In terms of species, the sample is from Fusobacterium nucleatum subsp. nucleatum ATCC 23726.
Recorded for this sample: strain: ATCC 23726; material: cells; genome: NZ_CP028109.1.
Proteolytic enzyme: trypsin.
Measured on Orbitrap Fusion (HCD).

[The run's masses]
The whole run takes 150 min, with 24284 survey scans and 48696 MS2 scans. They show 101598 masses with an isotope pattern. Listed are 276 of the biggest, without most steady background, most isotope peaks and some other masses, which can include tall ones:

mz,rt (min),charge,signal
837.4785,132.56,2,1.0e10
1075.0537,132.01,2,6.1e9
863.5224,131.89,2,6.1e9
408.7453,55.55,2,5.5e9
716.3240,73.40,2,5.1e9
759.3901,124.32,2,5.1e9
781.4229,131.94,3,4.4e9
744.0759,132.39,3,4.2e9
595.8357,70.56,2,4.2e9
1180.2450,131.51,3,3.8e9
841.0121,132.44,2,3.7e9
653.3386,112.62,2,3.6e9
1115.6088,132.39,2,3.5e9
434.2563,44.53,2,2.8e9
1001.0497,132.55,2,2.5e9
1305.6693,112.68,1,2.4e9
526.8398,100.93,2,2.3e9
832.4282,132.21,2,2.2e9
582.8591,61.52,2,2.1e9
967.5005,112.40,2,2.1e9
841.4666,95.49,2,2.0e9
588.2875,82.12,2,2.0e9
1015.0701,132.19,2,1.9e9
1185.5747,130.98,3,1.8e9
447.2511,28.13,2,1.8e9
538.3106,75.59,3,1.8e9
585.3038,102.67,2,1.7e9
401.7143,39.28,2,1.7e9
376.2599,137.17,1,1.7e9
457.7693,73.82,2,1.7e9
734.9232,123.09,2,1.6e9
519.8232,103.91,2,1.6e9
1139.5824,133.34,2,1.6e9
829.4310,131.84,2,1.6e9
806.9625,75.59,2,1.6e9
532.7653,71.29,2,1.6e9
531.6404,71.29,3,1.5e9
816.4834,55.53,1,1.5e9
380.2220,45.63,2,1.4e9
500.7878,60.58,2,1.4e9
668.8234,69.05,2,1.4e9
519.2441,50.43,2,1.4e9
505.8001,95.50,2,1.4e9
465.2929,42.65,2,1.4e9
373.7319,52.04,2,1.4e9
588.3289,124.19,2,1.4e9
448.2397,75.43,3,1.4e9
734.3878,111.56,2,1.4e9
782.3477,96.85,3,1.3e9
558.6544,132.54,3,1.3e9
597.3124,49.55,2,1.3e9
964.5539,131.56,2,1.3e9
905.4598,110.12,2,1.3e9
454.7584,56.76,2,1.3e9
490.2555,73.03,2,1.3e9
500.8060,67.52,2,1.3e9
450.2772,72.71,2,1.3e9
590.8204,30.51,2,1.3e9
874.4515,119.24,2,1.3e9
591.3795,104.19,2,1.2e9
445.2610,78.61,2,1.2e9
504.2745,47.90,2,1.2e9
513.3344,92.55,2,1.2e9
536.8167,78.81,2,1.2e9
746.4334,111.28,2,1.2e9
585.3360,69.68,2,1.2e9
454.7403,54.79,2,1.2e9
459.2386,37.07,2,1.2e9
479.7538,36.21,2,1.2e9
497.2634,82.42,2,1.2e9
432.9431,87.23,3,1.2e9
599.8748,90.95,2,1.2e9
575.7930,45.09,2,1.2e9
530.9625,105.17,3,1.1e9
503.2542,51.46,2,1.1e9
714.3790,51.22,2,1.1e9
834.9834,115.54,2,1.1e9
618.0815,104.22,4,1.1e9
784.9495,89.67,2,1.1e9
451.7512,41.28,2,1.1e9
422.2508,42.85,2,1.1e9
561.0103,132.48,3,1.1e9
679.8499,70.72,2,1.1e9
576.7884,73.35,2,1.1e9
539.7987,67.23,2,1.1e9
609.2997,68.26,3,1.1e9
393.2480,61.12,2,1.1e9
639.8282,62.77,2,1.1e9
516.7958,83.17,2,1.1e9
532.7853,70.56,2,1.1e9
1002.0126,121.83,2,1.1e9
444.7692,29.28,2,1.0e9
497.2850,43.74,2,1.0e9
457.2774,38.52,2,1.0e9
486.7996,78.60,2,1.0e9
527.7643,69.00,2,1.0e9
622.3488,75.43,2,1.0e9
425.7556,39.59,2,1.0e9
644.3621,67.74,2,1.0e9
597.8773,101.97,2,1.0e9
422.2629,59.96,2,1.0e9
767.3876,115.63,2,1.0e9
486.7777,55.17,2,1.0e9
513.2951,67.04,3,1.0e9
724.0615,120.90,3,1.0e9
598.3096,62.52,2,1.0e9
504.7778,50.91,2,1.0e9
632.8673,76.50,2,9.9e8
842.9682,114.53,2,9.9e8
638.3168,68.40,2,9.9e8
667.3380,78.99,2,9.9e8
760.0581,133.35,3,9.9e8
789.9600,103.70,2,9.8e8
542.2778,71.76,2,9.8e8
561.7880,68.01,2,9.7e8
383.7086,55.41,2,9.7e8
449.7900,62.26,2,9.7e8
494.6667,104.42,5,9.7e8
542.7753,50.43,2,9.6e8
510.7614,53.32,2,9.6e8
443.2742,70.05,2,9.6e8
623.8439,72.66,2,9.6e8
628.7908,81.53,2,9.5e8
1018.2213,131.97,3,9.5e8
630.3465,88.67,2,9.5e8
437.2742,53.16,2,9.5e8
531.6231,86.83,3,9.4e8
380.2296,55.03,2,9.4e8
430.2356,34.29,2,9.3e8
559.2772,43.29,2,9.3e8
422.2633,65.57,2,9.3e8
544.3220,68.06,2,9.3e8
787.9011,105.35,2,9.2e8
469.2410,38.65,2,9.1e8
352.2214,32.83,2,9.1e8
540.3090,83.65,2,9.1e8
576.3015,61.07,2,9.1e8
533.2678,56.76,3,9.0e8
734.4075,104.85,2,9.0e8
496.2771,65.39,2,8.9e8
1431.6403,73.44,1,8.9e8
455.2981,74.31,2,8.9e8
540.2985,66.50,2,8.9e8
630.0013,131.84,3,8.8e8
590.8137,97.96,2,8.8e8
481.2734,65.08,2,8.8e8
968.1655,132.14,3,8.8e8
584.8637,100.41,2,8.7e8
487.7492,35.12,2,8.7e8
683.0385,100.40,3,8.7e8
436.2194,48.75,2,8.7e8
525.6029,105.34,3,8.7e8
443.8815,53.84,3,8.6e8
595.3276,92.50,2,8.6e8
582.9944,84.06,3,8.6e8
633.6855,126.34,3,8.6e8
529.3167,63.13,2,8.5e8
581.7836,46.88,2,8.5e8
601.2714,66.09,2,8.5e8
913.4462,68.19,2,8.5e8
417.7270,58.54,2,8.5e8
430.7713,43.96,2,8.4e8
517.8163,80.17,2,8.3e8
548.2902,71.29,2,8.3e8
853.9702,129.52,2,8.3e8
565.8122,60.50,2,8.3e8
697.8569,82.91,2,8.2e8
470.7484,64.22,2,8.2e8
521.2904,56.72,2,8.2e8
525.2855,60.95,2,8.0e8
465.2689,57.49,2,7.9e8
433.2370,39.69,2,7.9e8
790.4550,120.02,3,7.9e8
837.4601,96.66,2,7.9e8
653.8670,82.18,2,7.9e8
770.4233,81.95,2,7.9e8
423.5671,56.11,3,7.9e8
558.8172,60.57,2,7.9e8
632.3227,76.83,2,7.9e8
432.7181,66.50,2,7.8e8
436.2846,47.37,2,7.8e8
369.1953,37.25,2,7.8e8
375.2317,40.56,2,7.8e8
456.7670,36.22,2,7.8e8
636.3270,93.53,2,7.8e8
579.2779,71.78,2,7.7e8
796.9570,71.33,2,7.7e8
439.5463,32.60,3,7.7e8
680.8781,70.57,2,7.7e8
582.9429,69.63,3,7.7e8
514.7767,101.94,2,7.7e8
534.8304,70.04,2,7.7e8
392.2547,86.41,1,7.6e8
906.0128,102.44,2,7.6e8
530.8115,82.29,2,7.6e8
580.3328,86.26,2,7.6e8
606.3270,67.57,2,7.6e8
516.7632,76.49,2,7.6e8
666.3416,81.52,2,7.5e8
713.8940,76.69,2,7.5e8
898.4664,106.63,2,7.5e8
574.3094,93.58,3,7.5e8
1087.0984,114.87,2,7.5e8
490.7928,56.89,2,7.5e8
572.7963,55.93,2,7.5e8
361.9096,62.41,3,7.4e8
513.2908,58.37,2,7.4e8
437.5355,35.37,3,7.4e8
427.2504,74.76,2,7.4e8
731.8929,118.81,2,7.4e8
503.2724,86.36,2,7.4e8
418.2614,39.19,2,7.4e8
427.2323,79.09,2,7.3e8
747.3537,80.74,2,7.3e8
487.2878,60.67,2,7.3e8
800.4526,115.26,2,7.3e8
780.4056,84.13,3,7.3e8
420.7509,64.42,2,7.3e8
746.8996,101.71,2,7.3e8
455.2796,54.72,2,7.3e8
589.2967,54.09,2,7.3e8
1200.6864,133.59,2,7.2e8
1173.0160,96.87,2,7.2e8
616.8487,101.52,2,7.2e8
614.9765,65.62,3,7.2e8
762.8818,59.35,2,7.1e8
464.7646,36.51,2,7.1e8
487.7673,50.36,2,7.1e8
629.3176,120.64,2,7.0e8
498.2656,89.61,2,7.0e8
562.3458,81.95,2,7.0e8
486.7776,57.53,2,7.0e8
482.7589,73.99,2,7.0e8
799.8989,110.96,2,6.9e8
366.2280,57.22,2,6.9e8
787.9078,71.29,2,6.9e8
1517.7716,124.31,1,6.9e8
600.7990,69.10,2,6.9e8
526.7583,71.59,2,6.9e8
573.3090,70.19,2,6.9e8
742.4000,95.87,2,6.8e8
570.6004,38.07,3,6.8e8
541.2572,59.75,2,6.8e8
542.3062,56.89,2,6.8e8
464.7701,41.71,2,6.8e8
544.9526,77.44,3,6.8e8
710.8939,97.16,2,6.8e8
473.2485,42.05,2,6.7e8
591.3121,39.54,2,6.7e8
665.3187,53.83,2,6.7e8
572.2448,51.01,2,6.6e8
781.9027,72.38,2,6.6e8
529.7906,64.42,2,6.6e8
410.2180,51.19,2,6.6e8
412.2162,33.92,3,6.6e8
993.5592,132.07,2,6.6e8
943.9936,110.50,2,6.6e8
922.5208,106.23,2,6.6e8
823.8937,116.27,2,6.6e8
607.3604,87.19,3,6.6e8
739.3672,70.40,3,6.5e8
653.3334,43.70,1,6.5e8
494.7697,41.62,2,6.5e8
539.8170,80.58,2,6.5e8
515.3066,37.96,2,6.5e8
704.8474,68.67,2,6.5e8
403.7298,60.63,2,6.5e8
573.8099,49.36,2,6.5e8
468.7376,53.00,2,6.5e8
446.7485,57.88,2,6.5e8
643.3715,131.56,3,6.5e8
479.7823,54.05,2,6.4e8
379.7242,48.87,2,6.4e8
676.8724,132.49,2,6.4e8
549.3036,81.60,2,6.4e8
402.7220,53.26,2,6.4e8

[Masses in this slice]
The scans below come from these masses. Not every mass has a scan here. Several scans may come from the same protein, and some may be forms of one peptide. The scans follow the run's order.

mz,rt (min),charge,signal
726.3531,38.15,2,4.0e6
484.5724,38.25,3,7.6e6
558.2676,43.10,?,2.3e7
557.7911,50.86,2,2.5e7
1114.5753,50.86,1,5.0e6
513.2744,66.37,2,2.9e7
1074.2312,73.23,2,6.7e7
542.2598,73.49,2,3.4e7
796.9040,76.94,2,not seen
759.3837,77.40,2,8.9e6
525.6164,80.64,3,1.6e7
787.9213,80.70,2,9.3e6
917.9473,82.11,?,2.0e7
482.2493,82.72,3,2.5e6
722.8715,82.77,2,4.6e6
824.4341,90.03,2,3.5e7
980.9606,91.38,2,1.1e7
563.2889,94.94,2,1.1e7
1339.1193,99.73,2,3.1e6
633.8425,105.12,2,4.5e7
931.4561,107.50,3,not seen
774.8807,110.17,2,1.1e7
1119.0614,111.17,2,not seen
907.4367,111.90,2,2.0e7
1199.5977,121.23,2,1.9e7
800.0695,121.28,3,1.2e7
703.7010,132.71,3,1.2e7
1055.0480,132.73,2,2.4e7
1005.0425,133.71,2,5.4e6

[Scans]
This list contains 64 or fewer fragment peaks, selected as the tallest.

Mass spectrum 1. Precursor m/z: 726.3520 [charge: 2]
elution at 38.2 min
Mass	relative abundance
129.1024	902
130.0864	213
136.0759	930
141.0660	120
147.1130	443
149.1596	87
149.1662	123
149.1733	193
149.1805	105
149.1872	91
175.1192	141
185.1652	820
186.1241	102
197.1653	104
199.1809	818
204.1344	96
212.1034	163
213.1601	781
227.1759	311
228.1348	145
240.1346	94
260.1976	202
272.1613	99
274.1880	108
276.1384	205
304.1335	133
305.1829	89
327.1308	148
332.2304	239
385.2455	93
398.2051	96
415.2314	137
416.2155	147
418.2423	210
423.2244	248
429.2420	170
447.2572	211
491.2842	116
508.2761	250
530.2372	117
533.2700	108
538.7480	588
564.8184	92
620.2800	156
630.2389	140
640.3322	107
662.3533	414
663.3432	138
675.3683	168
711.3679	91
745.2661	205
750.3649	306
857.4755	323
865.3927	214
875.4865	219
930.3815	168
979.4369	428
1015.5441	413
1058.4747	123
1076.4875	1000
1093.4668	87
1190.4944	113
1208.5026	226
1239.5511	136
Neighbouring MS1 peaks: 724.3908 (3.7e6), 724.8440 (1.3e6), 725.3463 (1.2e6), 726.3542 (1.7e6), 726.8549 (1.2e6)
Proposed peptide: VLYPNDSTDDGKK
Conf.: very high, 98%
Source protein: Alpha-1,4 glucan phosphorylase (glgP, D5RDL7)
Peaks accounted for: y1-18 129.1024; y1-17 130.0864; imm(Y) 136.0759; y1 147.1130; a2 185.1652; int GK 186.1241; int PN 212.1034; b2 213.1601; int PND 327.1308; y3 332.2304; y4-18 429.2420; y4 447.2572; y10-17^2 530.2372; y10^2 538.7480; y11^2 620.2800; int PNDSTD 630.2389; y7 750.3649; y8 865.3927; y9 979.4369; y10-18 1058.4747; y10 1076.4875; y11 1239.5511

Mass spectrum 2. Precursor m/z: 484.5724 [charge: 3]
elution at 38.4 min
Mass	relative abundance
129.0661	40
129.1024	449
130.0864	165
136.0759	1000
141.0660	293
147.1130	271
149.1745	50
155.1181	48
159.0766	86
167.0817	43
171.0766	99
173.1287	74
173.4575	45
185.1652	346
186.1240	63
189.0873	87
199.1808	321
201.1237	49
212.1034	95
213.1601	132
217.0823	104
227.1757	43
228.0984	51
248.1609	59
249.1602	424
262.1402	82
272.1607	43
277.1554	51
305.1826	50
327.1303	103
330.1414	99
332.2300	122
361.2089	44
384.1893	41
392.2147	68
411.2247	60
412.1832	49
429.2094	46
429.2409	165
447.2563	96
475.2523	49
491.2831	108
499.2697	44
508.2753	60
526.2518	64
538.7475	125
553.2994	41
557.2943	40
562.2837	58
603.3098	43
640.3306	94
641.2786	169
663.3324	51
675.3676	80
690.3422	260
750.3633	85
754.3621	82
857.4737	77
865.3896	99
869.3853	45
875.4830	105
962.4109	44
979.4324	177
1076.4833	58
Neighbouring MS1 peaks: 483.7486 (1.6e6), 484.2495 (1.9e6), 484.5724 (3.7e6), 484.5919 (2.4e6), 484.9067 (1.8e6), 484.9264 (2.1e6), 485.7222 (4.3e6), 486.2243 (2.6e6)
Same neutral mass as scan 1, at another charge and at about the same time. Shared peaks include that scan's y1, y3, y4, y7, y8, y9, y10 and y10^2.
Proposed peptide: VLYPNDSTDDGKK
Conf.: very high, 99%
Source protein: Alpha-1,4 glucan phosphorylase (glgP, D5RDL7)
Peaks accounted for: y1-18 129.1024; y1-17 130.0864; imm(Y) 136.0759; y1 147.1130; a2 185.1652; b2 213.1601; int PND 327.1303; y3 332.2300; y4 447.2563; y10^2 538.7475; y5 562.2837; y6 663.3324; y7 750.3633; y8 865.3896; y9-17 962.4109; y9 979.4324; y10 1076.4833
Likely also present: YLSGANVDK/2 at m/z 483.75, with y2 262.1402; b2 277.1554; y3 361.2089; y4 475.2523; y6 603.3098; y7 690.3422

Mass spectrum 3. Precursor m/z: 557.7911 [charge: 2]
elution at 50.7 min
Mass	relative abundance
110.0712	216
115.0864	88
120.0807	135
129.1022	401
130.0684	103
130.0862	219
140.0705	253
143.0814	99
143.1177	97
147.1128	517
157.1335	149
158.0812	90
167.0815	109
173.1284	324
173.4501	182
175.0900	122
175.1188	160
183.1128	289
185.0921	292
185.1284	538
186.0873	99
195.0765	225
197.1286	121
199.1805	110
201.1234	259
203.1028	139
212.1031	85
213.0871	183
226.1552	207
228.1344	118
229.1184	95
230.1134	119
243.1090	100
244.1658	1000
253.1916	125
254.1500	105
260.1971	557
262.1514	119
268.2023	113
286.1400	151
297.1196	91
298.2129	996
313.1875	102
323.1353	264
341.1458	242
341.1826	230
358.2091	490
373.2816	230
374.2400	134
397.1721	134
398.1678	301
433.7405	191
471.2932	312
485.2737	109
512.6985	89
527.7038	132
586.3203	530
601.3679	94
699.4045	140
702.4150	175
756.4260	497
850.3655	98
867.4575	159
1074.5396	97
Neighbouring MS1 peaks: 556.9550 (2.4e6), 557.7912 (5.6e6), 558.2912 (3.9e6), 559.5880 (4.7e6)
Proposed peptide: ETQGIDINPK
Conf.: very high, 99%
Source protein: Alpha-1,4 glucan phosphorylase (glgP, D5RDL7)
Peaks accounted for: y1-18 129.1022; y1-17 130.0862; y1 147.1128; a2 203.1028; b2-18 213.0871; y2-18 226.1552; y2 244.1658; int GID 286.1400; b3-18 341.1458; y3-17 341.1826; y3 358.2091; b4-18 398.1678; y8-18^2 433.7405; y4 471.2932; y5 586.3203; y6 699.4045; y7 756.4260; y8-17 867.4575

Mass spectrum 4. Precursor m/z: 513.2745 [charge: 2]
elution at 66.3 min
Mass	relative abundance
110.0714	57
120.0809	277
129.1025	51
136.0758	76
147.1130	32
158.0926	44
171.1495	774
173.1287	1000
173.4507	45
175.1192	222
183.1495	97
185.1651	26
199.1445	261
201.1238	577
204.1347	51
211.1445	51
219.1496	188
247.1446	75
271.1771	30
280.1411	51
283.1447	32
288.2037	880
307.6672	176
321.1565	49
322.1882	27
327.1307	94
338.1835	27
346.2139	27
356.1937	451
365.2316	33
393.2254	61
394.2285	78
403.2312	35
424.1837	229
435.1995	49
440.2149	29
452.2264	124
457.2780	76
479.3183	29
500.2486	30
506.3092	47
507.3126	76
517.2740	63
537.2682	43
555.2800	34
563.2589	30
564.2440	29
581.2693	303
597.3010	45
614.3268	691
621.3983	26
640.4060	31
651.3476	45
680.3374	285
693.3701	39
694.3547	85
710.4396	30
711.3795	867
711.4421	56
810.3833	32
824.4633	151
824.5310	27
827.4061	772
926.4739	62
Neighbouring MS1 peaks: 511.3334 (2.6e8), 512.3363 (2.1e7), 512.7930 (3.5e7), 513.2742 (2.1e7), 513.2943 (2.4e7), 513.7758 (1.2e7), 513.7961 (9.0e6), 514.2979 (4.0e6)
Proposed peptide: VVFVENYR
Conf.: very high, 99%
Source protein: Alpha-1,4 glucan phosphorylase (glgP, D5RDL7)
Peaks accounted for: imm(F) 120.0809; imm(Y) 136.0758; y1-17 158.0926; a2 171.1495; y1 175.1192; b2 199.1445; y2-17 321.1565; y2 338.1835; b3 346.2139; y3-17 435.1995; y3 452.2264; y4-18 563.2589; y4-17 564.2440; y4 581.2693; y5 680.3374; y6-17 810.3833; y6 827.4061; y7 926.4739
Likely also present: SILPPNDIR/2 at m/z 512.79, with b2 201.1238; y2 288.2037; y3 403.2312; y4 517.2740; y5 614.3268; y6 711.3795; y7 824.4633

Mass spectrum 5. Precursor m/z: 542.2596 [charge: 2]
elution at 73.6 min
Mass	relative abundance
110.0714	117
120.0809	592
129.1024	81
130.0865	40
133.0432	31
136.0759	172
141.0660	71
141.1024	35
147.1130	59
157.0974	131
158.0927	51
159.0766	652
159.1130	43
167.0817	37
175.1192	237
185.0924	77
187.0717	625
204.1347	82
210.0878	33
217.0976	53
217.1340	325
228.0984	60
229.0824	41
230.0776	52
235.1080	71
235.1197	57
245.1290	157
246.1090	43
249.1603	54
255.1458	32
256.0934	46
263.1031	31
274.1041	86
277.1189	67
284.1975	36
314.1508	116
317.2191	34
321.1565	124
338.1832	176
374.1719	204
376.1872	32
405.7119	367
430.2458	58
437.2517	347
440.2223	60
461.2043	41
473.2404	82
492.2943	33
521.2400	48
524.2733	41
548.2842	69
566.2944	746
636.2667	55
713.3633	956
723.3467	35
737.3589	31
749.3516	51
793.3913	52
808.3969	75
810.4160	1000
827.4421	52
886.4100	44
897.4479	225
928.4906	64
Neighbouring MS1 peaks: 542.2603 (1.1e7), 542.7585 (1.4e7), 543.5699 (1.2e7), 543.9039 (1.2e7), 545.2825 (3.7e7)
Proposed peptide: DASPFEVYR
Conf.: very high, 99%
Source protein: Alpha-1,4 glucan phosphorylase (glgP, D5RDL7)
Peaks accounted for: imm(F) 120.0809; imm(Y) 136.0759; int SP-28 157.0974; y1-17 158.0927; a2 159.0766; int SP-18 167.0817; y1 175.1192; int SP 185.0924; b2 187.0717; int PF-28 217.1340; int PF 245.1290; a3 246.1090; b3-18 256.0934; b3 274.1041; int FE 277.1189; y2-17 321.1565; y2 338.1832; int PFE 374.1719; int FEV 376.1872; y6^2 405.7119; y3 437.2517; y7-18^2 440.2223; int SPFE 461.2043; int PFEV 473.2404; y4-18 548.2842; y4 566.2944; y5 713.3633; y6-17 793.3913; y6 810.4160; y7 897.4479
Likely also present: FDNYAMHIDMGEGK/3 at m/z 543.23, with y1 147.1130; y2 204.1347; b2 263.1031; y5 521.2400; y6 636.2667; y7 749.3516; y8 886.4100

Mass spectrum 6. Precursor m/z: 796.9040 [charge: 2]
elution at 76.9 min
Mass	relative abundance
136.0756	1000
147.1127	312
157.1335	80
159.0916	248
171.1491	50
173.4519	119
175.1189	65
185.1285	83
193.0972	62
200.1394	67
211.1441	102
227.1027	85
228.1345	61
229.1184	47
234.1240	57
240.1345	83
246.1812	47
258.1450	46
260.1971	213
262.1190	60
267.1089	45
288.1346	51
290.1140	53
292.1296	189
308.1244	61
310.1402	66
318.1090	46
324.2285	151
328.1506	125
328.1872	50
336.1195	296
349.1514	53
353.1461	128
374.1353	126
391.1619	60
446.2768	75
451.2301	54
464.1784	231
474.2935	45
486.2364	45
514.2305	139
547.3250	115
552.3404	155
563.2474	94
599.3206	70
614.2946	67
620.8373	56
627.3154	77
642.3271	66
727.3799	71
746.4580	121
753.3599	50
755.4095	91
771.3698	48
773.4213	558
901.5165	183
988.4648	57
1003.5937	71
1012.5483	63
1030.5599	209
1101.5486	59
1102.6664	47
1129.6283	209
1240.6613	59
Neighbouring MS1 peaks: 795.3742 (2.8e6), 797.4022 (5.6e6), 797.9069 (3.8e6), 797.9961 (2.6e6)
Proposed peptide: DGYQVEKPETWLK
Conf.: very high, 99%
Source protein: Alpha-1,4 glucan phosphorylase (glgP, D5RDL7)
Peaks accounted for: imm(Y) 136.0756; y1 147.1127; imm(W) 159.0916; int QV-28 200.1394; int PE 227.1027; int QV 228.1345; int VE 229.1184; int EK-18 240.1345; int EK 258.1450; y2 260.1971; int TW 288.1346; int YQ 292.1296; a3 308.1244; int PET-18 310.1402; b3-18 318.1090; int PET 328.1506; b3 336.1195; int GYQ 349.1514; y3 446.2768; b4 464.1784; int PETW 514.2305; y4 547.3250; b5 563.2474; y10-17^2 620.8373; int PETWL 627.3154; y6-18 755.4095; y6 773.4213; y7 901.5165; y8-18 1012.5483; y8 1030.5599; y9 1129.6283; y10-17 1240.6613

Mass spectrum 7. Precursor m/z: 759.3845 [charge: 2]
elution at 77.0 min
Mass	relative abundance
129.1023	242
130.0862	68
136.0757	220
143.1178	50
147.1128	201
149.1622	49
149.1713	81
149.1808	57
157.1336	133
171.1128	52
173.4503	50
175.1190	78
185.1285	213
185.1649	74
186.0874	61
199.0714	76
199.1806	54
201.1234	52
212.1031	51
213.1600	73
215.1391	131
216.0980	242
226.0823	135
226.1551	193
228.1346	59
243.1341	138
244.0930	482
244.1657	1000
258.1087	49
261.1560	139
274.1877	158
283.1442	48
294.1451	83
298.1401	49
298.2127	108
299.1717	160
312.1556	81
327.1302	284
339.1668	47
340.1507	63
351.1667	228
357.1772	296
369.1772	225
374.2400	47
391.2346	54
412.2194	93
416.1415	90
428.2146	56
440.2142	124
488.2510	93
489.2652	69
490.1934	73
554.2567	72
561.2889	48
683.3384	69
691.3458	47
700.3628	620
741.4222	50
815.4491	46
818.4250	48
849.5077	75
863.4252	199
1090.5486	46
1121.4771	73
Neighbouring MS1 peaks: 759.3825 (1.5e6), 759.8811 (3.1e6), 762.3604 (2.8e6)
Proposed peptide: NELANLYPNDINK
Conf.: very high, 99%
Source protein: Alpha-1,4 glucan phosphorylase (glgP, D5RDL7)
Peaks accounted for: y1-18 129.1023; y1-17 130.0862; imm(Y) 136.0757; y1 147.1128; a2 216.0980; b2-18 226.0823; b2 244.0930; y2 261.1560; int LAN 299.1717; int PND 327.1302; b3-18 339.1668; b3-17 340.1507; b3 357.1772; y3 374.2400; b4 428.2146; int PNDI 440.2142; int NLYP 488.2510; y4 489.2652; int YPND 490.1934; int PNDIN 554.2567; y6-17 683.3384; y6 700.3628; y7 863.4252; y9 1090.5486

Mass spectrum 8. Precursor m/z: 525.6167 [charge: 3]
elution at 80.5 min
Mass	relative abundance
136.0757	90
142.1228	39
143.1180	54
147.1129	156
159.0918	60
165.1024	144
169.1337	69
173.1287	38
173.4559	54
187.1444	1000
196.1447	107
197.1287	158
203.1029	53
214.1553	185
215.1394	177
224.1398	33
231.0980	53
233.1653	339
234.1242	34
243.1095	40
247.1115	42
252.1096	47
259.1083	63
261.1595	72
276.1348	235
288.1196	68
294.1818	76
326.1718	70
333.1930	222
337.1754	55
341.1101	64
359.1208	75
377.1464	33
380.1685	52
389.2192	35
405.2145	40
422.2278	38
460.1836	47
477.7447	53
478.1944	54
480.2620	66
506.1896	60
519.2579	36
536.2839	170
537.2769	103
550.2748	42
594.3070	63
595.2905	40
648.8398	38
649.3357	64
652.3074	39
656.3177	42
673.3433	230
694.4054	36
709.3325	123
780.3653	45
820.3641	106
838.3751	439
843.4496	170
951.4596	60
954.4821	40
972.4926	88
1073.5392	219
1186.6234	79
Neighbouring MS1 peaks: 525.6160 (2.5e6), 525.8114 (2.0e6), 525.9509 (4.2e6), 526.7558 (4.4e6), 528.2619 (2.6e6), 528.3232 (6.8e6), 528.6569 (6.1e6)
Proposed peptide: IFQITEGIHNQFK
Conf.: very high, 99%
Source protein: Alpha-1,4 glucan phosphorylase (glgP, D5RDL7)
Peaks accounted for: y1 147.1129; a2 233.1653; b2 261.1595; int TEG 288.1196; y2 294.1818; y5^2 337.1754; int HNQ 380.1685; b3 389.2192; y3-17 405.2145; y7^2 422.2278; y8-18^2 477.7447; y4-17 519.2579; y4 536.2839; y9^2 537.2769; y11-18^2 648.8398; y11-17^2 649.3357; y5-17 656.3177; y5 673.3433; y7 843.4496; y8-18 954.4821; y8 972.4926; y9 1073.5392; y10 1186.6234

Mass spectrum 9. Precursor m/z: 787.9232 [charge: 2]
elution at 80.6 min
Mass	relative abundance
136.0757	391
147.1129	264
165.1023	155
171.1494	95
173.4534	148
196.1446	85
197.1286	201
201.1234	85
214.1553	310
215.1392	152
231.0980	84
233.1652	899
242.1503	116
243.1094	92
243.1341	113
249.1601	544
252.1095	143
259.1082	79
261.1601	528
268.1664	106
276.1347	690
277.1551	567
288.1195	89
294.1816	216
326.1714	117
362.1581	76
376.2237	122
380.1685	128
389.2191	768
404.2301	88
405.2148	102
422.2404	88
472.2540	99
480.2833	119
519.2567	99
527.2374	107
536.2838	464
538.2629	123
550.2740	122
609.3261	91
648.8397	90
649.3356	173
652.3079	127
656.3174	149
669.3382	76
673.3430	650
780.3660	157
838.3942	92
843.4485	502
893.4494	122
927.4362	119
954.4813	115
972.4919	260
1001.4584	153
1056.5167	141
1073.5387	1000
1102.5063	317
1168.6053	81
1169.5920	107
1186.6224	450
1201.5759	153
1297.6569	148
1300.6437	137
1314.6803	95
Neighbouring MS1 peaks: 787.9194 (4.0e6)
Same neutral mass as scan 8, at another charge and at about the same time. Recurring here: that scan's y1, y2, y4, y5, y7, y8, y9 and y10.
Proposed peptide: IFQITEGIHNQFK
Conf.: very high, 99%
Source protein: Alpha-1,4 glucan phosphorylase (glgP, D5RDL7)
Peaks accounted for: y1 147.1129; int IT-18 197.1286; int QI-28 214.1553; int IT 215.1392; int TE 231.0980; a2 233.1652; int QI 242.1503; int NQ 243.1094; int HN 252.1095; b2 261.1601; int FQ 276.1347; y2-17 277.1551; int TEG 288.1195; y2 294.1816; int HNQ 380.1685; b3 389.2191; y3-18 404.2301; y3-17 405.2148; y3 422.2404; y4-17 519.2567; int HNQF 527.2374; y4 536.2838; y11-18^2 648.8397; y11-17^2 649.3356; y5-17 656.3174; y5 673.3430; y7 843.4485; y8-18 954.4813; y8 972.4919; y9-17 1056.5167; y9 1073.5387; y10-18 1168.6053; y10-17 1169.5920; y10 1186.6224; y11-17 1297.6569; y11 1314.6803

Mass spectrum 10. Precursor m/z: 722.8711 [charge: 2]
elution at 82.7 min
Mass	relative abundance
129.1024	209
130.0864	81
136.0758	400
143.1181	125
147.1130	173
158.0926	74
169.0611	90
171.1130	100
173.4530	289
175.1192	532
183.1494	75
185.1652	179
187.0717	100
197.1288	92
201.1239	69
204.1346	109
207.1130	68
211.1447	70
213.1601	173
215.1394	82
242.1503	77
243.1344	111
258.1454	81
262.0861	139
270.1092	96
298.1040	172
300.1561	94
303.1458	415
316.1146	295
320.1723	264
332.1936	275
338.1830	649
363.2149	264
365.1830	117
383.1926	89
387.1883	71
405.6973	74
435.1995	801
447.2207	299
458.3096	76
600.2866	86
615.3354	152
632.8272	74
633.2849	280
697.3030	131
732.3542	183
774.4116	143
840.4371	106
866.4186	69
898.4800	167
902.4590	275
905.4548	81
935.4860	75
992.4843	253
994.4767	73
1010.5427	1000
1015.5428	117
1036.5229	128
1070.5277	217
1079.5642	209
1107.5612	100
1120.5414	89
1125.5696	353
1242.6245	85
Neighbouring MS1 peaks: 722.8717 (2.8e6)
Proposed peptide: YRN(+0.98)GIFNQYLR
Conf.: very high, 98%
Source protein: Alpha-1,4 glucan phosphorylase (glgP, D5RDL7)
Peaks accounted for: imm(Y) 136.0758; y1-17 158.0926; y1 175.1192; b2-17 303.1458; b2 320.1723; b3 435.1995; y10-17^2 632.8272; y6 840.4371; b7 866.4186; b8 994.4767; y8 1010.5427; y9 1125.5696

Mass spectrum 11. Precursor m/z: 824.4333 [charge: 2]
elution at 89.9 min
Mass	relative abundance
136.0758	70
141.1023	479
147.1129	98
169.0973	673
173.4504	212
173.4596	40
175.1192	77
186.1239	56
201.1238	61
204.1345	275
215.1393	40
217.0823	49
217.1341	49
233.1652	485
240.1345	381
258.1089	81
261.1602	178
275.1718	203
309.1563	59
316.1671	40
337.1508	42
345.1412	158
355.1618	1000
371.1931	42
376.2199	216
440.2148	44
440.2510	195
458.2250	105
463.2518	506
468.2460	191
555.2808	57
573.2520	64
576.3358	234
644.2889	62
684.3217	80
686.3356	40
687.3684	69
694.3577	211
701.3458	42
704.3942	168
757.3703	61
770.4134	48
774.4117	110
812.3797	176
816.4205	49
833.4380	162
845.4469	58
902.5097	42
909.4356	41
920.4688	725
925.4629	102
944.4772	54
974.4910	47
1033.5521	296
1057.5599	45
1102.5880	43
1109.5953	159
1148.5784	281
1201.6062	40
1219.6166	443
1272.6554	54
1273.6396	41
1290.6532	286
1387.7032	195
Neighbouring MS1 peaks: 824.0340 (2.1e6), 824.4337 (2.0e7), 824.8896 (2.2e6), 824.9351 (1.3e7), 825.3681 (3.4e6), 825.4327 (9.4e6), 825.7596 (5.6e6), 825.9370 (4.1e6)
Proposed peptide: IFPAADISEQISTAGK
Conf.: very high, 99%
Source protein: Alpha-1,4 glucan phosphorylase (glgP, D5RDL7)
Peaks accounted for: int PA-28 141.1023; y1 147.1129; int PA 169.0973; y2-18 186.1239; int IS 201.1238; y2 204.1345; int SE 217.0823; a2 233.1652; int PAA 240.1345; int EQ 258.1089; b2 261.1602; y3 275.1718; int FPA 316.1671; int SEQ 345.1412; int PAAD 355.1618; int EQI 371.1931; y4 376.2199; int ISEQ 458.2250; y5 463.2518; int PAADI 468.2460; int PAADIS 555.2808; y6 576.3358; y7-17 687.3684; y14^2 694.3577; y7 704.3942; y8 833.4380; y9 920.4688; b9 944.4772; y10 1033.5521; y11 1148.5784; y12-18 1201.6062; y12 1219.6166; b12 1272.6554; y13-17 1273.6396; y13 1290.6532; y14 1387.7032

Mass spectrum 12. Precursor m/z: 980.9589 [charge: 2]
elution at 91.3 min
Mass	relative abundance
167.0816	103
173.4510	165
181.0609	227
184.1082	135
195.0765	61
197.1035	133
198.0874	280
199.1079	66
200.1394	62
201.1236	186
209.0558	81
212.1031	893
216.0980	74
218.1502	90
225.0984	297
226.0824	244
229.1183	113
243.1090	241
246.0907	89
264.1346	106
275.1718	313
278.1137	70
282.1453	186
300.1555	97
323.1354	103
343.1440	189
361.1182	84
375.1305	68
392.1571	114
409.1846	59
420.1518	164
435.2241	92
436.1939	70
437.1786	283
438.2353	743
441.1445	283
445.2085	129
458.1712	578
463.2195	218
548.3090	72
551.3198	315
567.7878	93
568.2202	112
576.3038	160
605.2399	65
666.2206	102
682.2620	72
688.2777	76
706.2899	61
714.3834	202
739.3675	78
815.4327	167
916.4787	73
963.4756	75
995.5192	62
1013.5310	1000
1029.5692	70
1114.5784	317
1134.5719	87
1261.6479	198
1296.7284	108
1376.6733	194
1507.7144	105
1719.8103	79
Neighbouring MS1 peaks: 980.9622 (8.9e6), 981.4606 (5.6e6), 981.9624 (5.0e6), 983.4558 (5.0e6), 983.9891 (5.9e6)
Proposed peptide: QNPNMDFTPTTYIYGAK
Conf.: very high, 99%
Source protein: Alpha-1,4 glucan phosphorylase (glgP, D5RDL7)
Peaks accounted for: int NP-28 184.1082; int TP 199.1079; y2-18 200.1394; y2-17 201.1236; int NP 212.1031; y2 218.1502; b2-18 225.0984; b2-17 226.0824; b2 243.1090; int NM 246.0907; y3 275.1718; int TPT-18 282.1453; int TPT 300.1555; b3-17 323.1354; int PNM 343.1440; int NMD 361.1182; b4-18 436.1939; b4-17 437.1786; y4 438.2353; int PNMD 458.1712; int PTTY 463.2195; y5 551.3198; b5-17 568.2202; int PTTYI 576.3038; int PNMDF 605.2399; b6-18 682.2620; int PNMDFT 706.2899; y6 714.3834; int PTTYIY 739.3675; y7 815.4327; y8 916.4787; y9-18 995.5192; y9 1013.5310; y10 1114.5784; y11 1261.6479; y12 1376.6733; y13 1507.7144

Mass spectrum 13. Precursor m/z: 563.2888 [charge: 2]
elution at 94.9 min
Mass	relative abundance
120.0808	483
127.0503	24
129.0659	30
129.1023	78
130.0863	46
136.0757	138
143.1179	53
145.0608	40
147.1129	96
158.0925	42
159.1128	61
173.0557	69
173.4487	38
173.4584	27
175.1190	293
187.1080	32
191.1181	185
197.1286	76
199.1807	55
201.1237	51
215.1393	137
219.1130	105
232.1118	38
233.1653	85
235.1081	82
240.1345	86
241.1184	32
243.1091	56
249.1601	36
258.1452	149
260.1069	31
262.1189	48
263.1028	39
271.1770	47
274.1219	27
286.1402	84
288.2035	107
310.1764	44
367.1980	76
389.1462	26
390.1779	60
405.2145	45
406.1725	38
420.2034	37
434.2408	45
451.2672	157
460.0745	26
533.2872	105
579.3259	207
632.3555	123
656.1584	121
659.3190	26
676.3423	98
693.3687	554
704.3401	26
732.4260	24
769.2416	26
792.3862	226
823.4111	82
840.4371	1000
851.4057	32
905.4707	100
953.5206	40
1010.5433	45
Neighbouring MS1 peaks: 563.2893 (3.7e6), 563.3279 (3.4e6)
Against scan 10, the neutral mass is about 319.16 Da lighter. The peaks in common include that scan's y1, y6 and y8.
Proposed peptide: N(+0.98)GIFNQYLR
Conf.: very high, 99%
Source protein: Alpha-1,4 glucan phosphorylase (glgP, D5RDL7)
Peaks accounted for: imm(F) 120.0808; imm(Y) 136.0757; a2 145.0608; y1-17 158.0925; b2 173.0557; y1 175.1190; int NQ 243.1091; a3 258.1452; int FN 262.1189; y2-17 271.1770; b3 286.1402; y2 288.2035; int FNQ 390.1779; int QYL 405.2145; int NQY 406.1725; y3-17 434.2408; y3 451.2672; y4 579.3259; y5-17 676.3423; y5 693.3687; y6-17 823.4111; y6 840.4371; y7 953.5206; y8 1010.5433

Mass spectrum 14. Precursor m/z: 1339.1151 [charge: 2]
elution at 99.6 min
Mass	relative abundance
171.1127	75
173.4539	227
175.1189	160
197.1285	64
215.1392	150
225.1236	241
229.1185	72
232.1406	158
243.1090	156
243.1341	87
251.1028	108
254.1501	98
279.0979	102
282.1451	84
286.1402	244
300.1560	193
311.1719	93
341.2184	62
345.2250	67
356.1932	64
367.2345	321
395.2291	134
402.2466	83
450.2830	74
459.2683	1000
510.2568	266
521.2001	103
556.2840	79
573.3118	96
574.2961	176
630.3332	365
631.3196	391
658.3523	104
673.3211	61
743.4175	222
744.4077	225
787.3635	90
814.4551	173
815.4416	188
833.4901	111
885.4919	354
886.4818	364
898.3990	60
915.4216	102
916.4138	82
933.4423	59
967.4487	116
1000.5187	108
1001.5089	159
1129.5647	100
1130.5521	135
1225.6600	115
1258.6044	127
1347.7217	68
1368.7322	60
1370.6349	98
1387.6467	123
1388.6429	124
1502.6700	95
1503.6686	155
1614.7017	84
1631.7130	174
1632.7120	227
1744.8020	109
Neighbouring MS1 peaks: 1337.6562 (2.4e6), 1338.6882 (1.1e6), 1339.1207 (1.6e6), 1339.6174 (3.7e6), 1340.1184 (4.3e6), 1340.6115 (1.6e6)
Proposed peptide: ELGIDYNQIEDEEEDAALGNGGLGR
Conf.: very high, 99%
Source protein: Alpha-1,4 glucan phosphorylase (glgP, D5RDL7)
Peaks accounted for: int LG 171.1127; y1 175.1189; a2 215.1392; b2-18 225.1236; int ID 229.1185; y2 232.1406; int NQ 243.1090; b2 243.1341; int DY-28 251.1028; int DY 279.0979; b3-18 282.1451; int GID 286.1402; b3 300.1560; y3 345.2250; int NQI 356.1932; b4-18 395.2291; y4 402.2466; y5 459.2683; b5-18 510.2568; int DYNQ 521.2001; y6-17 556.2840; y6 573.3118; y7 630.3332; b6-18 673.3211; y8 743.4175; b7-18 787.3635; y9 814.4551; y10 885.4919; b8-18 915.4216; b8-17 916.4138; y11 1000.5187; y12 1129.5647; y13 1258.6044; y14 1387.6467; y14 isotope 1388.6429; y15 1502.6700; y15 isotope 1503.6686; y16-17 1614.7017; y16 1631.7130; y16 isotope 1632.7120; y17 1744.8020

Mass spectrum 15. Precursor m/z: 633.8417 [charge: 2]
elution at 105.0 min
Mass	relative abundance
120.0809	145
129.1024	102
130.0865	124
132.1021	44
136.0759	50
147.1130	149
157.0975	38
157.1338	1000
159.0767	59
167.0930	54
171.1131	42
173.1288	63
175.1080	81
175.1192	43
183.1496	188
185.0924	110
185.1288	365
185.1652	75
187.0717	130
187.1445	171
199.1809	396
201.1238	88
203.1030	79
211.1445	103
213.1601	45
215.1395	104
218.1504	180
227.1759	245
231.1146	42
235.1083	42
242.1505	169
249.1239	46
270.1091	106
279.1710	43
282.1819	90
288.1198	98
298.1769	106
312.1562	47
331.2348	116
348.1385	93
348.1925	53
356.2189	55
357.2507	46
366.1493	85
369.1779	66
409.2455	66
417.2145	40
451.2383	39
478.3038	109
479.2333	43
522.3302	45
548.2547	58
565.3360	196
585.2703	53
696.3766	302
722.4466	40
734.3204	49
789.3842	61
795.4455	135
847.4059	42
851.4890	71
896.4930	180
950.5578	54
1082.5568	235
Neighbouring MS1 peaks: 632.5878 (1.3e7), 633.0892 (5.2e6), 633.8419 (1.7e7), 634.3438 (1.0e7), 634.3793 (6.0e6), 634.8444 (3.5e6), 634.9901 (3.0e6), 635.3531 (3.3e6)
Proposed peptide: ALGETVMSFIAK
Conf.: very high, 99%
Source protein: Alpha-1,4 glucan phosphorylase (glgP, D5RDL7)
Peaks accounted for: imm(F) 120.0809; y1-18 129.1024; y1-17 130.0865; y1 147.1130; a2 157.1338; int GE-28 159.0767; int LG 171.1131; b2 185.1288; int GE 187.0717; y2-17 201.1238; y2 218.1504; int VM 231.1146; int SF 235.1083; b3 242.1505; int GET-18 270.1091; int GET 288.1198; y3 331.2348; int MSF-18 348.1385; int SFI 348.1925; int MSF 366.1493; y4 478.3038; int MSFI 479.2333; y5 565.3360; y6 696.3766; b8 789.3842; y7 795.4455; y8 896.4930; y10 1082.5568

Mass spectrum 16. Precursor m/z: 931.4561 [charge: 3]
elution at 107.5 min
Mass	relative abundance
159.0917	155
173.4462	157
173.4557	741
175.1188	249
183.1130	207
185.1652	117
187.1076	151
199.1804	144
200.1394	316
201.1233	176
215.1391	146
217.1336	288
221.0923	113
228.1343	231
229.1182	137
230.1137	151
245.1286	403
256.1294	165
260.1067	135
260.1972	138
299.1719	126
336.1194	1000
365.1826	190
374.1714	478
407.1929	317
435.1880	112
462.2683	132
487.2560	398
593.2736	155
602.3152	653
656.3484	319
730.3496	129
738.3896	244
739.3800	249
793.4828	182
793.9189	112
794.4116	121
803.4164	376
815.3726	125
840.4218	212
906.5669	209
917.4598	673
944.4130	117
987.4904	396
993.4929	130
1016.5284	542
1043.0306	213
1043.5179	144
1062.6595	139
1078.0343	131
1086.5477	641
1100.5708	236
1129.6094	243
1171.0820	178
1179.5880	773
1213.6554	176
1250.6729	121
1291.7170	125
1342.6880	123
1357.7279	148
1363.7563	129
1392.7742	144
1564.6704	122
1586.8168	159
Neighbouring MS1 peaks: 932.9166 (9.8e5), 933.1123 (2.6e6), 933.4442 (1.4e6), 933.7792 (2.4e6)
Proposed peptide: YGDVWSVMRPEDEVIVNFGHTSVR
Conf.: very high, 99%
Source protein: Alpha-1,4 glucan phosphorylase (glgP, D5RDL7)
Peaks accounted for: imm(W) 159.0917; y1 175.1188; b2 221.0923; b3 336.1194; a4 407.1929; b4 435.1880; y4 462.2683; y6 656.3484; y7 803.4164; y8 917.4598; y17^2 993.4929; y9 1016.5284; y18^2 1043.0306; y19-17^2 1078.0343; y19^2 1086.5477; y10 1129.6094; y20-17^2 1171.0820; y20^2 1179.5880; y12 1357.7279; b13 1564.6704

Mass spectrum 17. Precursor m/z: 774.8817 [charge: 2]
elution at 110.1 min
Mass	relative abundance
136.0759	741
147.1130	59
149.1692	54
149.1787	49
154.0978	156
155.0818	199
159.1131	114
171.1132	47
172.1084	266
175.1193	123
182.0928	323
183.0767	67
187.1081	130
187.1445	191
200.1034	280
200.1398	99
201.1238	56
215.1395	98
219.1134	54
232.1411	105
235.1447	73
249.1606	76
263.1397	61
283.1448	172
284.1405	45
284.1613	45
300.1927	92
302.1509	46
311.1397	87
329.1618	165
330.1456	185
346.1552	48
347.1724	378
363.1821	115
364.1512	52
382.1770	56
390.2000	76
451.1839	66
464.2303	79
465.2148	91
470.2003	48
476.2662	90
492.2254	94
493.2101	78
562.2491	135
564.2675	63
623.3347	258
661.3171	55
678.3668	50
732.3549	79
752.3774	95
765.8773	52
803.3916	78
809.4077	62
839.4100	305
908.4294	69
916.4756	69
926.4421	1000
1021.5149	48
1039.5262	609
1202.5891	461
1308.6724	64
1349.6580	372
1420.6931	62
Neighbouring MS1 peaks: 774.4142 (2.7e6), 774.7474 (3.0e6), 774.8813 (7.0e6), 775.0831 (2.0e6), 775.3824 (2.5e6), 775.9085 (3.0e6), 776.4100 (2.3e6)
Proposed peptide: QAFYLSSEFLMGR
Conf.: very high, 99%
Source protein: Alpha-1,4 glucan phosphorylase (glgP, D5RDL7)
Peaks accounted for: imm(Y) 136.0759; a2 172.1084; y1 175.1193; b2-18 182.0928; b2-17 183.0767; b2 200.1034; int LS 201.1238; int AF 219.1134; y2 232.1411; int FY-28 283.1448; int FY 311.1397; b3-18 329.1618; b3-17 330.1456; y3-17 346.1552; b3 347.1724; y3 363.1821; int SEF 364.1512; int AFY 382.1770; int EFL 390.2000; int SSEF 451.1839; y4 476.2662; b4-18 492.2254; b4-17 493.2101; y5 623.3347; y6 752.3774; precursor-18^2 765.8773; y7 839.4100; y9-18 1021.5149; y9 1039.5262; y10 1202.5891; y11 1349.6580; y12 1420.6931

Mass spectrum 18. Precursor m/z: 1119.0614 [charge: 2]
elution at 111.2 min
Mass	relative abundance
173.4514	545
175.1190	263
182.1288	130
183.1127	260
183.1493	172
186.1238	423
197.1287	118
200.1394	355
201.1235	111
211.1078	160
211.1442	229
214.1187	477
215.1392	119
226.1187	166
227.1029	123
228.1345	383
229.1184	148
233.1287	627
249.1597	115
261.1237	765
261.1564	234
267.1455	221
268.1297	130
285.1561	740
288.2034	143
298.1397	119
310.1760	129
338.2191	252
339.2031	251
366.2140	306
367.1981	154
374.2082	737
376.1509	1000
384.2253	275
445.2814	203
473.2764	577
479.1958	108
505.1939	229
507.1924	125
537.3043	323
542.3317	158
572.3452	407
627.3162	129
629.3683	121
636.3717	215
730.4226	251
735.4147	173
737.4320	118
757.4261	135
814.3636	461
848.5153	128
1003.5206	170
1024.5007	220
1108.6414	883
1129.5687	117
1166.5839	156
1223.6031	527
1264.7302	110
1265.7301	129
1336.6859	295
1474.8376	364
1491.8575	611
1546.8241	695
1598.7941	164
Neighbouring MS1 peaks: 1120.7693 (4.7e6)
Proposed peptide: ALPYDMPIIGYGTDNINTLR
Conf.: high, 90%
Source protein: Alpha-1,4 glucan phosphorylase (glgP, D5RDL7) (or a close relative)
Peaks accounted for: y1 175.1190; y2 288.2034; y6 730.4226; y9 1003.5206; y10 1166.5839; y11 1223.6031; y12 1336.6859; y14 1546.8241

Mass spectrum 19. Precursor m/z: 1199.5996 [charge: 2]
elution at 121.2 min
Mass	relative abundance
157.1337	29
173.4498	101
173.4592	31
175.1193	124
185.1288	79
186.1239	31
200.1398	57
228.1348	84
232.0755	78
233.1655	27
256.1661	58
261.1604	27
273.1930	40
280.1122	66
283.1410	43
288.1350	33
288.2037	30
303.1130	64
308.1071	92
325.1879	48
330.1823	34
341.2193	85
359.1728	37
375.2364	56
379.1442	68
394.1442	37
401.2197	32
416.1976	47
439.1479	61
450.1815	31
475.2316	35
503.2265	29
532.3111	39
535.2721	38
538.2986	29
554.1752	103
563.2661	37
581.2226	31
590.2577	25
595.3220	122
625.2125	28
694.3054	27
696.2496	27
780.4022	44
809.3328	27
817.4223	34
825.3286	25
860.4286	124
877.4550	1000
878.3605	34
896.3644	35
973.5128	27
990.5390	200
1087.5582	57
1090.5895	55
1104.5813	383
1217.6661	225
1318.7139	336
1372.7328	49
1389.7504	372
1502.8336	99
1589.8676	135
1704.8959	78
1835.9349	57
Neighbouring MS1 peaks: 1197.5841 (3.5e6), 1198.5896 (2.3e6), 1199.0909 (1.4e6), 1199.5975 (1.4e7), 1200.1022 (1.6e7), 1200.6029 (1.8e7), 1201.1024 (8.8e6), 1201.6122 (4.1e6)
Proposed peptide: LAAC(+57.02)FMDSLATLNLPGQGYSIR
Conf.: very high, 99%
Source protein: Alpha-1,4 glucan phosphorylase (glgP, D5RDL7)
Peaks accounted for: a2 157.1337; y1 175.1193; b2 185.1288; int LN-28 200.1398; int LN 228.1348; int AC(+57.02) 232.0755; b3 256.1661; int C(+57.02)F-28 280.1122; int PGQ 283.1410; y2 288.2037; int AAC(+57.02) 303.1130; int C(+57.02)F 308.1071; int NLP 325.1879; int LNL 341.2193; y3 375.2364; int AC(+57.02)F 379.1442; int FMD 394.1442; b4 416.1976; int C(+57.02)FM 439.1479; int AAC(+57.02)F 450.1815; int PGQGY 503.2265; a5 535.2721; y4 538.2986; int C(+57.02)FMD 554.1752; b5 563.2661; int PGQGYS 590.2577; y5 595.3220; b6 694.3054; y7 780.4022; b7 809.3328; y8-17 860.4286; y8 877.4550; b8-18 878.3605; b8 896.3644; y9-17 973.5128; y9 990.5390; y10-17 1087.5582; y10 1104.5813; y11 1217.6661; y12 1318.7139; y13-17 1372.7328; y13 1389.7504; y14 1502.8336; y15 1589.8676; y16 1704.8959; y17 1835.9349

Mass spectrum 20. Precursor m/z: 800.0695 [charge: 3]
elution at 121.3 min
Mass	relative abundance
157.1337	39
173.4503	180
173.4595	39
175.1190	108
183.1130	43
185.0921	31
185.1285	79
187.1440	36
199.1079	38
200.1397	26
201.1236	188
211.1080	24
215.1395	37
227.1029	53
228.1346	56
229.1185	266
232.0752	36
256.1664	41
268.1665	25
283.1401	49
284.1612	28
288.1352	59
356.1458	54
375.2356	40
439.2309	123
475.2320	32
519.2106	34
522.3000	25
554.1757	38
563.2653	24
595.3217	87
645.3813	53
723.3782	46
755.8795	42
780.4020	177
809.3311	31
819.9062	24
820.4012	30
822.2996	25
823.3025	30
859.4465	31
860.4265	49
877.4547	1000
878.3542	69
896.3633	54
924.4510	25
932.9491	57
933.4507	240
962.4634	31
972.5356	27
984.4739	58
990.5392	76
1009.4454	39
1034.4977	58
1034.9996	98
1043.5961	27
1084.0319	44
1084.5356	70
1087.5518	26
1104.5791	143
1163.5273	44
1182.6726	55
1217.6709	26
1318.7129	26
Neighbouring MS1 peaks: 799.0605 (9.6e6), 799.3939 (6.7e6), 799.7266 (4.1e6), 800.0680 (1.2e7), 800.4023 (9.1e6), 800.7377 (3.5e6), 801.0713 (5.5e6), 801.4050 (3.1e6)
The same neutral mass as scan 19, at another charge and at about the same time. Shared peaks include scan 19's y3, y5, y7, y8, y9, y10, y11 and y12.
Proposed peptide: LAAC(+57.02)FMDSLATLNLPGQGYSIR
Conf.: very high, 99%
Source protein: Alpha-1,4 glucan phosphorylase (glgP, D5RDL7)
Peaks accounted for: a2 157.1337; y1 175.1190; int SL-18 183.1130; b2 185.1285; int TL-28 187.1440; int LN-28 200.1397; int SL 201.1236; int TL 215.1395; int LN 228.1346; int AC(+57.02) 232.0752; b3 256.1664; int LPG 268.1665; int PGQ 283.1401; y3 375.2356; y8^2 439.2309; int C(+57.02)FMD 554.1757; b5 563.2653; y5 595.3217; y6 723.3782; y7 780.4020; b7 809.3311; y8-18 859.4465; y8-17 860.4265; y8 877.4547; b8-18 878.3542; b8 896.3633; y9-18 972.5356; y9 990.5392; b9 1009.4454; y10-17 1087.5518; y10 1104.5791; b11-18 1163.5273; y11 1217.6709; y12 1318.7129

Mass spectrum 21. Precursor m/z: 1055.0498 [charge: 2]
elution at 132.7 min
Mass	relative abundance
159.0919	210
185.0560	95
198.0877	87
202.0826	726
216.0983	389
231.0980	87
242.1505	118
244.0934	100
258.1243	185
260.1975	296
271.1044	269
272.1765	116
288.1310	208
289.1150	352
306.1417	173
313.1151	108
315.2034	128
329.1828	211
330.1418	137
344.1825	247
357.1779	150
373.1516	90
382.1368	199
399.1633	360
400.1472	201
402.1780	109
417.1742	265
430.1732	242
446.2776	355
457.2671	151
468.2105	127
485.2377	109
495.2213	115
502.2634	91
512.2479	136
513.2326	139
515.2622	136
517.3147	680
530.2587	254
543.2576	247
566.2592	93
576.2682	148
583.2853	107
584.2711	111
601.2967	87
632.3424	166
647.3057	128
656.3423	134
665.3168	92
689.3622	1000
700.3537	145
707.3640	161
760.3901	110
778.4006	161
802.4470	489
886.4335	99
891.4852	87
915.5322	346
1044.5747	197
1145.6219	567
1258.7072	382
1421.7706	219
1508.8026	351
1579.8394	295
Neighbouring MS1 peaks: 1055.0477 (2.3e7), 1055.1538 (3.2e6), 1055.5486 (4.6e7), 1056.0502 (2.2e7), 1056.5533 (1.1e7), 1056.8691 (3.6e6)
Proposed peptide: SNSQLASYITELIGDAWIK
Conf.: very high, 99%
Source protein: Alpha-1,4 glucan phosphorylase (glgP, D5RDL7)
Peaks accounted for: imm(W) 159.0919; b2-17 185.0560; int SQ-18 198.0877; b2 202.0826; int SQ 216.0983; int TE 231.0980; int QL 242.1505; int GDA 244.0934; int AW 258.1243; y2 260.1975; b3-18 271.1044; b3 289.1150; int SQL 329.1828; int NSQ 330.1418; int ITE 344.1825; int IGDA 357.1779; int DAW 373.1516; b4-18 399.1633; b4-17 400.1472; b4 417.1742; int GDAW 430.1732; y3 446.2776; int ITEL 457.2671; a5 502.2634; b5-18 512.2479; b5-17 513.2326; y4 517.3147; b5 530.2587; b6-18 583.2853; b6-17 584.2711; b6 601.2967; y5 632.3424; y6 689.3622; y7 802.4470; y8 915.5322; y9 1044.5747; y10 1145.6219; y11 1258.7072; y12 1421.7706; y13 1508.8026; y14 1579.8394

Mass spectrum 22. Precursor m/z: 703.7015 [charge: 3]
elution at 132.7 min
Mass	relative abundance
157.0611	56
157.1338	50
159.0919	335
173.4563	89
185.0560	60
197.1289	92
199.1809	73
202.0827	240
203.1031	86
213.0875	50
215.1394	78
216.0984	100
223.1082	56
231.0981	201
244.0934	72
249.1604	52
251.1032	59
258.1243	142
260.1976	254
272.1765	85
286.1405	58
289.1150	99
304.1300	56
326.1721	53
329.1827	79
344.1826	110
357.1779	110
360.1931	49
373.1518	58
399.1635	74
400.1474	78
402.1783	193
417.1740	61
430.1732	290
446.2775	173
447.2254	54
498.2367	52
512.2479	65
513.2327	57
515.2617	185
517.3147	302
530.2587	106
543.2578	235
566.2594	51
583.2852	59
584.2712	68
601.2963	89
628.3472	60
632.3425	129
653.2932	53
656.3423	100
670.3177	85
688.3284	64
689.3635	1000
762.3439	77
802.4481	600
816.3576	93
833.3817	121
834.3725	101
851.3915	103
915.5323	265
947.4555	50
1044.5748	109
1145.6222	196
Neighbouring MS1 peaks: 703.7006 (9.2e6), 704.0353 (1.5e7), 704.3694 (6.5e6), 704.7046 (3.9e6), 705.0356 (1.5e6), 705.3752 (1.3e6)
The same neutral mass as scan 21, in a different charge state and at about the same time. Recurring here: scan 21's y3, y4, y5, y6, y7, y8, y9 and y10.
Proposed peptide: SNSQLASYITELIGDAWIK
Conf.: very high, 99%
Source protein: Alpha-1,4 glucan phosphorylase (glgP, D5RDL7)
Peaks accounted for: imm(W) 159.0919; b2-17 185.0560; int IT-18 197.1289; b2 202.0827; int TE-28 203.1031; int TE-18 213.0875; int IT 215.1394; int SQ 216.0984; int SY-28 223.1082; int TE 231.0981; int GDA 244.0934; int SY 251.1032; int AW 258.1243; y2 260.1976; int IGD 286.1405; b3 289.1150; int ITE-18 326.1721; int SQL 329.1827; int ITE 344.1826; int IGDA 357.1779; int DAW 373.1518; b4-18 399.1635; b4-17 400.1474; b4 417.1740; int GDAW 430.1732; y3 446.2775; b5-18 512.2479; b5-17 513.2327; y4 517.3147; b5 530.2587; b6-18 583.2852; b6-17 584.2712; b6 601.2963; y5 632.3425; b7-18 670.3177; b7 688.3284; y6 689.3635; y7 802.4481; b8-18 833.3817; b8-17 834.3725; b8 851.3915; y8 915.5323; b9-17 947.4555; y9 1044.5748; y10 1145.6222

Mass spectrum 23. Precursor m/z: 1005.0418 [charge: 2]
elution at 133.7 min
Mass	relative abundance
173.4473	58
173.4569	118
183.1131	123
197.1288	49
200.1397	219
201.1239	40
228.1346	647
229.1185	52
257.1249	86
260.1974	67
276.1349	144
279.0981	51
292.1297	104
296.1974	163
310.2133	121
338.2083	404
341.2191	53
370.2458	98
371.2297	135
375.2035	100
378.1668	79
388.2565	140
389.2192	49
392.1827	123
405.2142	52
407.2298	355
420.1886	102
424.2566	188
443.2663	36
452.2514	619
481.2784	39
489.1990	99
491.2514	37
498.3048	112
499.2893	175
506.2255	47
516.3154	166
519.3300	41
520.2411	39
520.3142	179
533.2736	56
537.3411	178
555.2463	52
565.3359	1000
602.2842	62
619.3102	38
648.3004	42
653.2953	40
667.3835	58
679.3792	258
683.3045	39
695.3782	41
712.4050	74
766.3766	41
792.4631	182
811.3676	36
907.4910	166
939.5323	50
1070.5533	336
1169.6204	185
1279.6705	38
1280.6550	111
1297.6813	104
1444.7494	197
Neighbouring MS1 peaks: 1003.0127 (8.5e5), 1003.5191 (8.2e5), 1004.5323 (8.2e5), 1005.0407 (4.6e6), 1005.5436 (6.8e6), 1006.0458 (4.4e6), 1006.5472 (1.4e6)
Proposed peptide: (-17.03)-QLLNIFQVYDLYQQLK
Conf.: very high, 99%
Source protein: Alpha-1,4 glucan phosphorylase (glgP, D5RDL7)
Peaks accounted for: a2 197.1288; int LN-28 200.1397; int DL-28 201.1239; int LN 228.1346; int DL 229.1185; int QQ 257.1249; y2 260.1974; int FQ 276.1349; int YD 279.0981; int YQ 292.1297; a3 310.2133; b3 338.2083; int LLN 341.2191; y3-18 370.2458; y3-17 371.2297; int NIF 375.2035; int VYD 378.1668; y3 388.2565; int IFQ 389.2192; int YDL 392.1827; int LYQ 405.2142; int YQQ 420.1886; a4 424.2566; b4 452.2514; int VYDL 491.2514; y4-18 498.3048; y4-17 499.2893; int QVYD 506.2255; y4 516.3154; int DLYQ 520.2411; int LYQQ 533.2736; a5 537.3411; int YDLY 555.2463; b5 565.3359; y5 679.3792; b6-17 695.3782; b6 712.4050; y6 792.4631; y7 907.4910; b8 939.5323; y8 1070.5533; y9 1169.6204; y10-18 1279.6705; y10-17 1280.6550; y10 1297.6813; y11 1444.7494

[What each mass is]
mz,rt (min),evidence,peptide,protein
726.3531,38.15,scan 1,VLYPNDSTDDGKK,glgP
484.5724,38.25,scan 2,VLYPNDSTDDGKK,glgP
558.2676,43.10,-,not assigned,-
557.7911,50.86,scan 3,ETQGIDINPK,glgP
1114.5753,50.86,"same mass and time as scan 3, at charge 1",ETQGIDINPK,glgP
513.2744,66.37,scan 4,VVFVENYR,glgP
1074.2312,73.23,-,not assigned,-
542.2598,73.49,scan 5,DASPFEVYR,glgP
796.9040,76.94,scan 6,DGYQVEKPETWLK,glgP
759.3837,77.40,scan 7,NELANLYPNDINK,glgP
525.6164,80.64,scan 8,IFQITEGIHNQFK,glgP
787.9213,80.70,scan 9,IFQITEGIHNQFK,glgP
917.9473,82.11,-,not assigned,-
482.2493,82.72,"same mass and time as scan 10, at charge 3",YRN(+0.98)GIFNQYLR,glgP
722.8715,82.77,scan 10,YRN(+0.98)GIFNQYLR,glgP
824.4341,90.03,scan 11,IFPAADISEQISTAGK,glgP
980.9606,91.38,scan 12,QNPNMDFTPTTYIYGAK,glgP
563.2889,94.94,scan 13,N(+0.98)GIFNQYLR,glgP
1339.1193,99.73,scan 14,ELGIDYNQIEDEEEDAALGNGGLGR,glgP
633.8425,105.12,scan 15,ALGETVMSFIAK,glgP
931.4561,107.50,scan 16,YGDVWSVMRPEDEVIVNFGHTSVR,glgP
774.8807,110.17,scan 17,QAFYLSSEFLMGR,glgP
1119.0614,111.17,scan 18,ALPYDMPIIGYGTDNINTLR,glgP (or a close relative)
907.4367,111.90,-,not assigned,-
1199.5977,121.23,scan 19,LAAC(+57.02)FMDSLATLNLPGQGYSIR,glgP
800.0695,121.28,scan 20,LAAC(+57.02)FMDSLATLNLPGQGYSIR,glgP
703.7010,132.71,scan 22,SNSQLASYITELIGDAWIK,glgP
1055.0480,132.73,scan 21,SNSQLASYITELIGDAWIK,glgP
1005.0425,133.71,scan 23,(-17.03)-QLLNIFQVYDLYQQLK,glgP

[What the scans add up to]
- Scans 1, 2, 3, 4, 5, 6, 7, 8, 9, 10, 11, 12, 13, 14, 15, 16, 17, 18, 19, 20, 21, 22 and 23: 19 peptides of Alpha-1,4 glucan phosphorylase (glgP, D5RDL7). These scans cover residues 51-71, 85-97, 118-232, 268-280, 382-407, 475-493, 531-540, 556-588, 622-629 and 636-651 of its 814 residues. 1 of the peptides could also come from a close relative.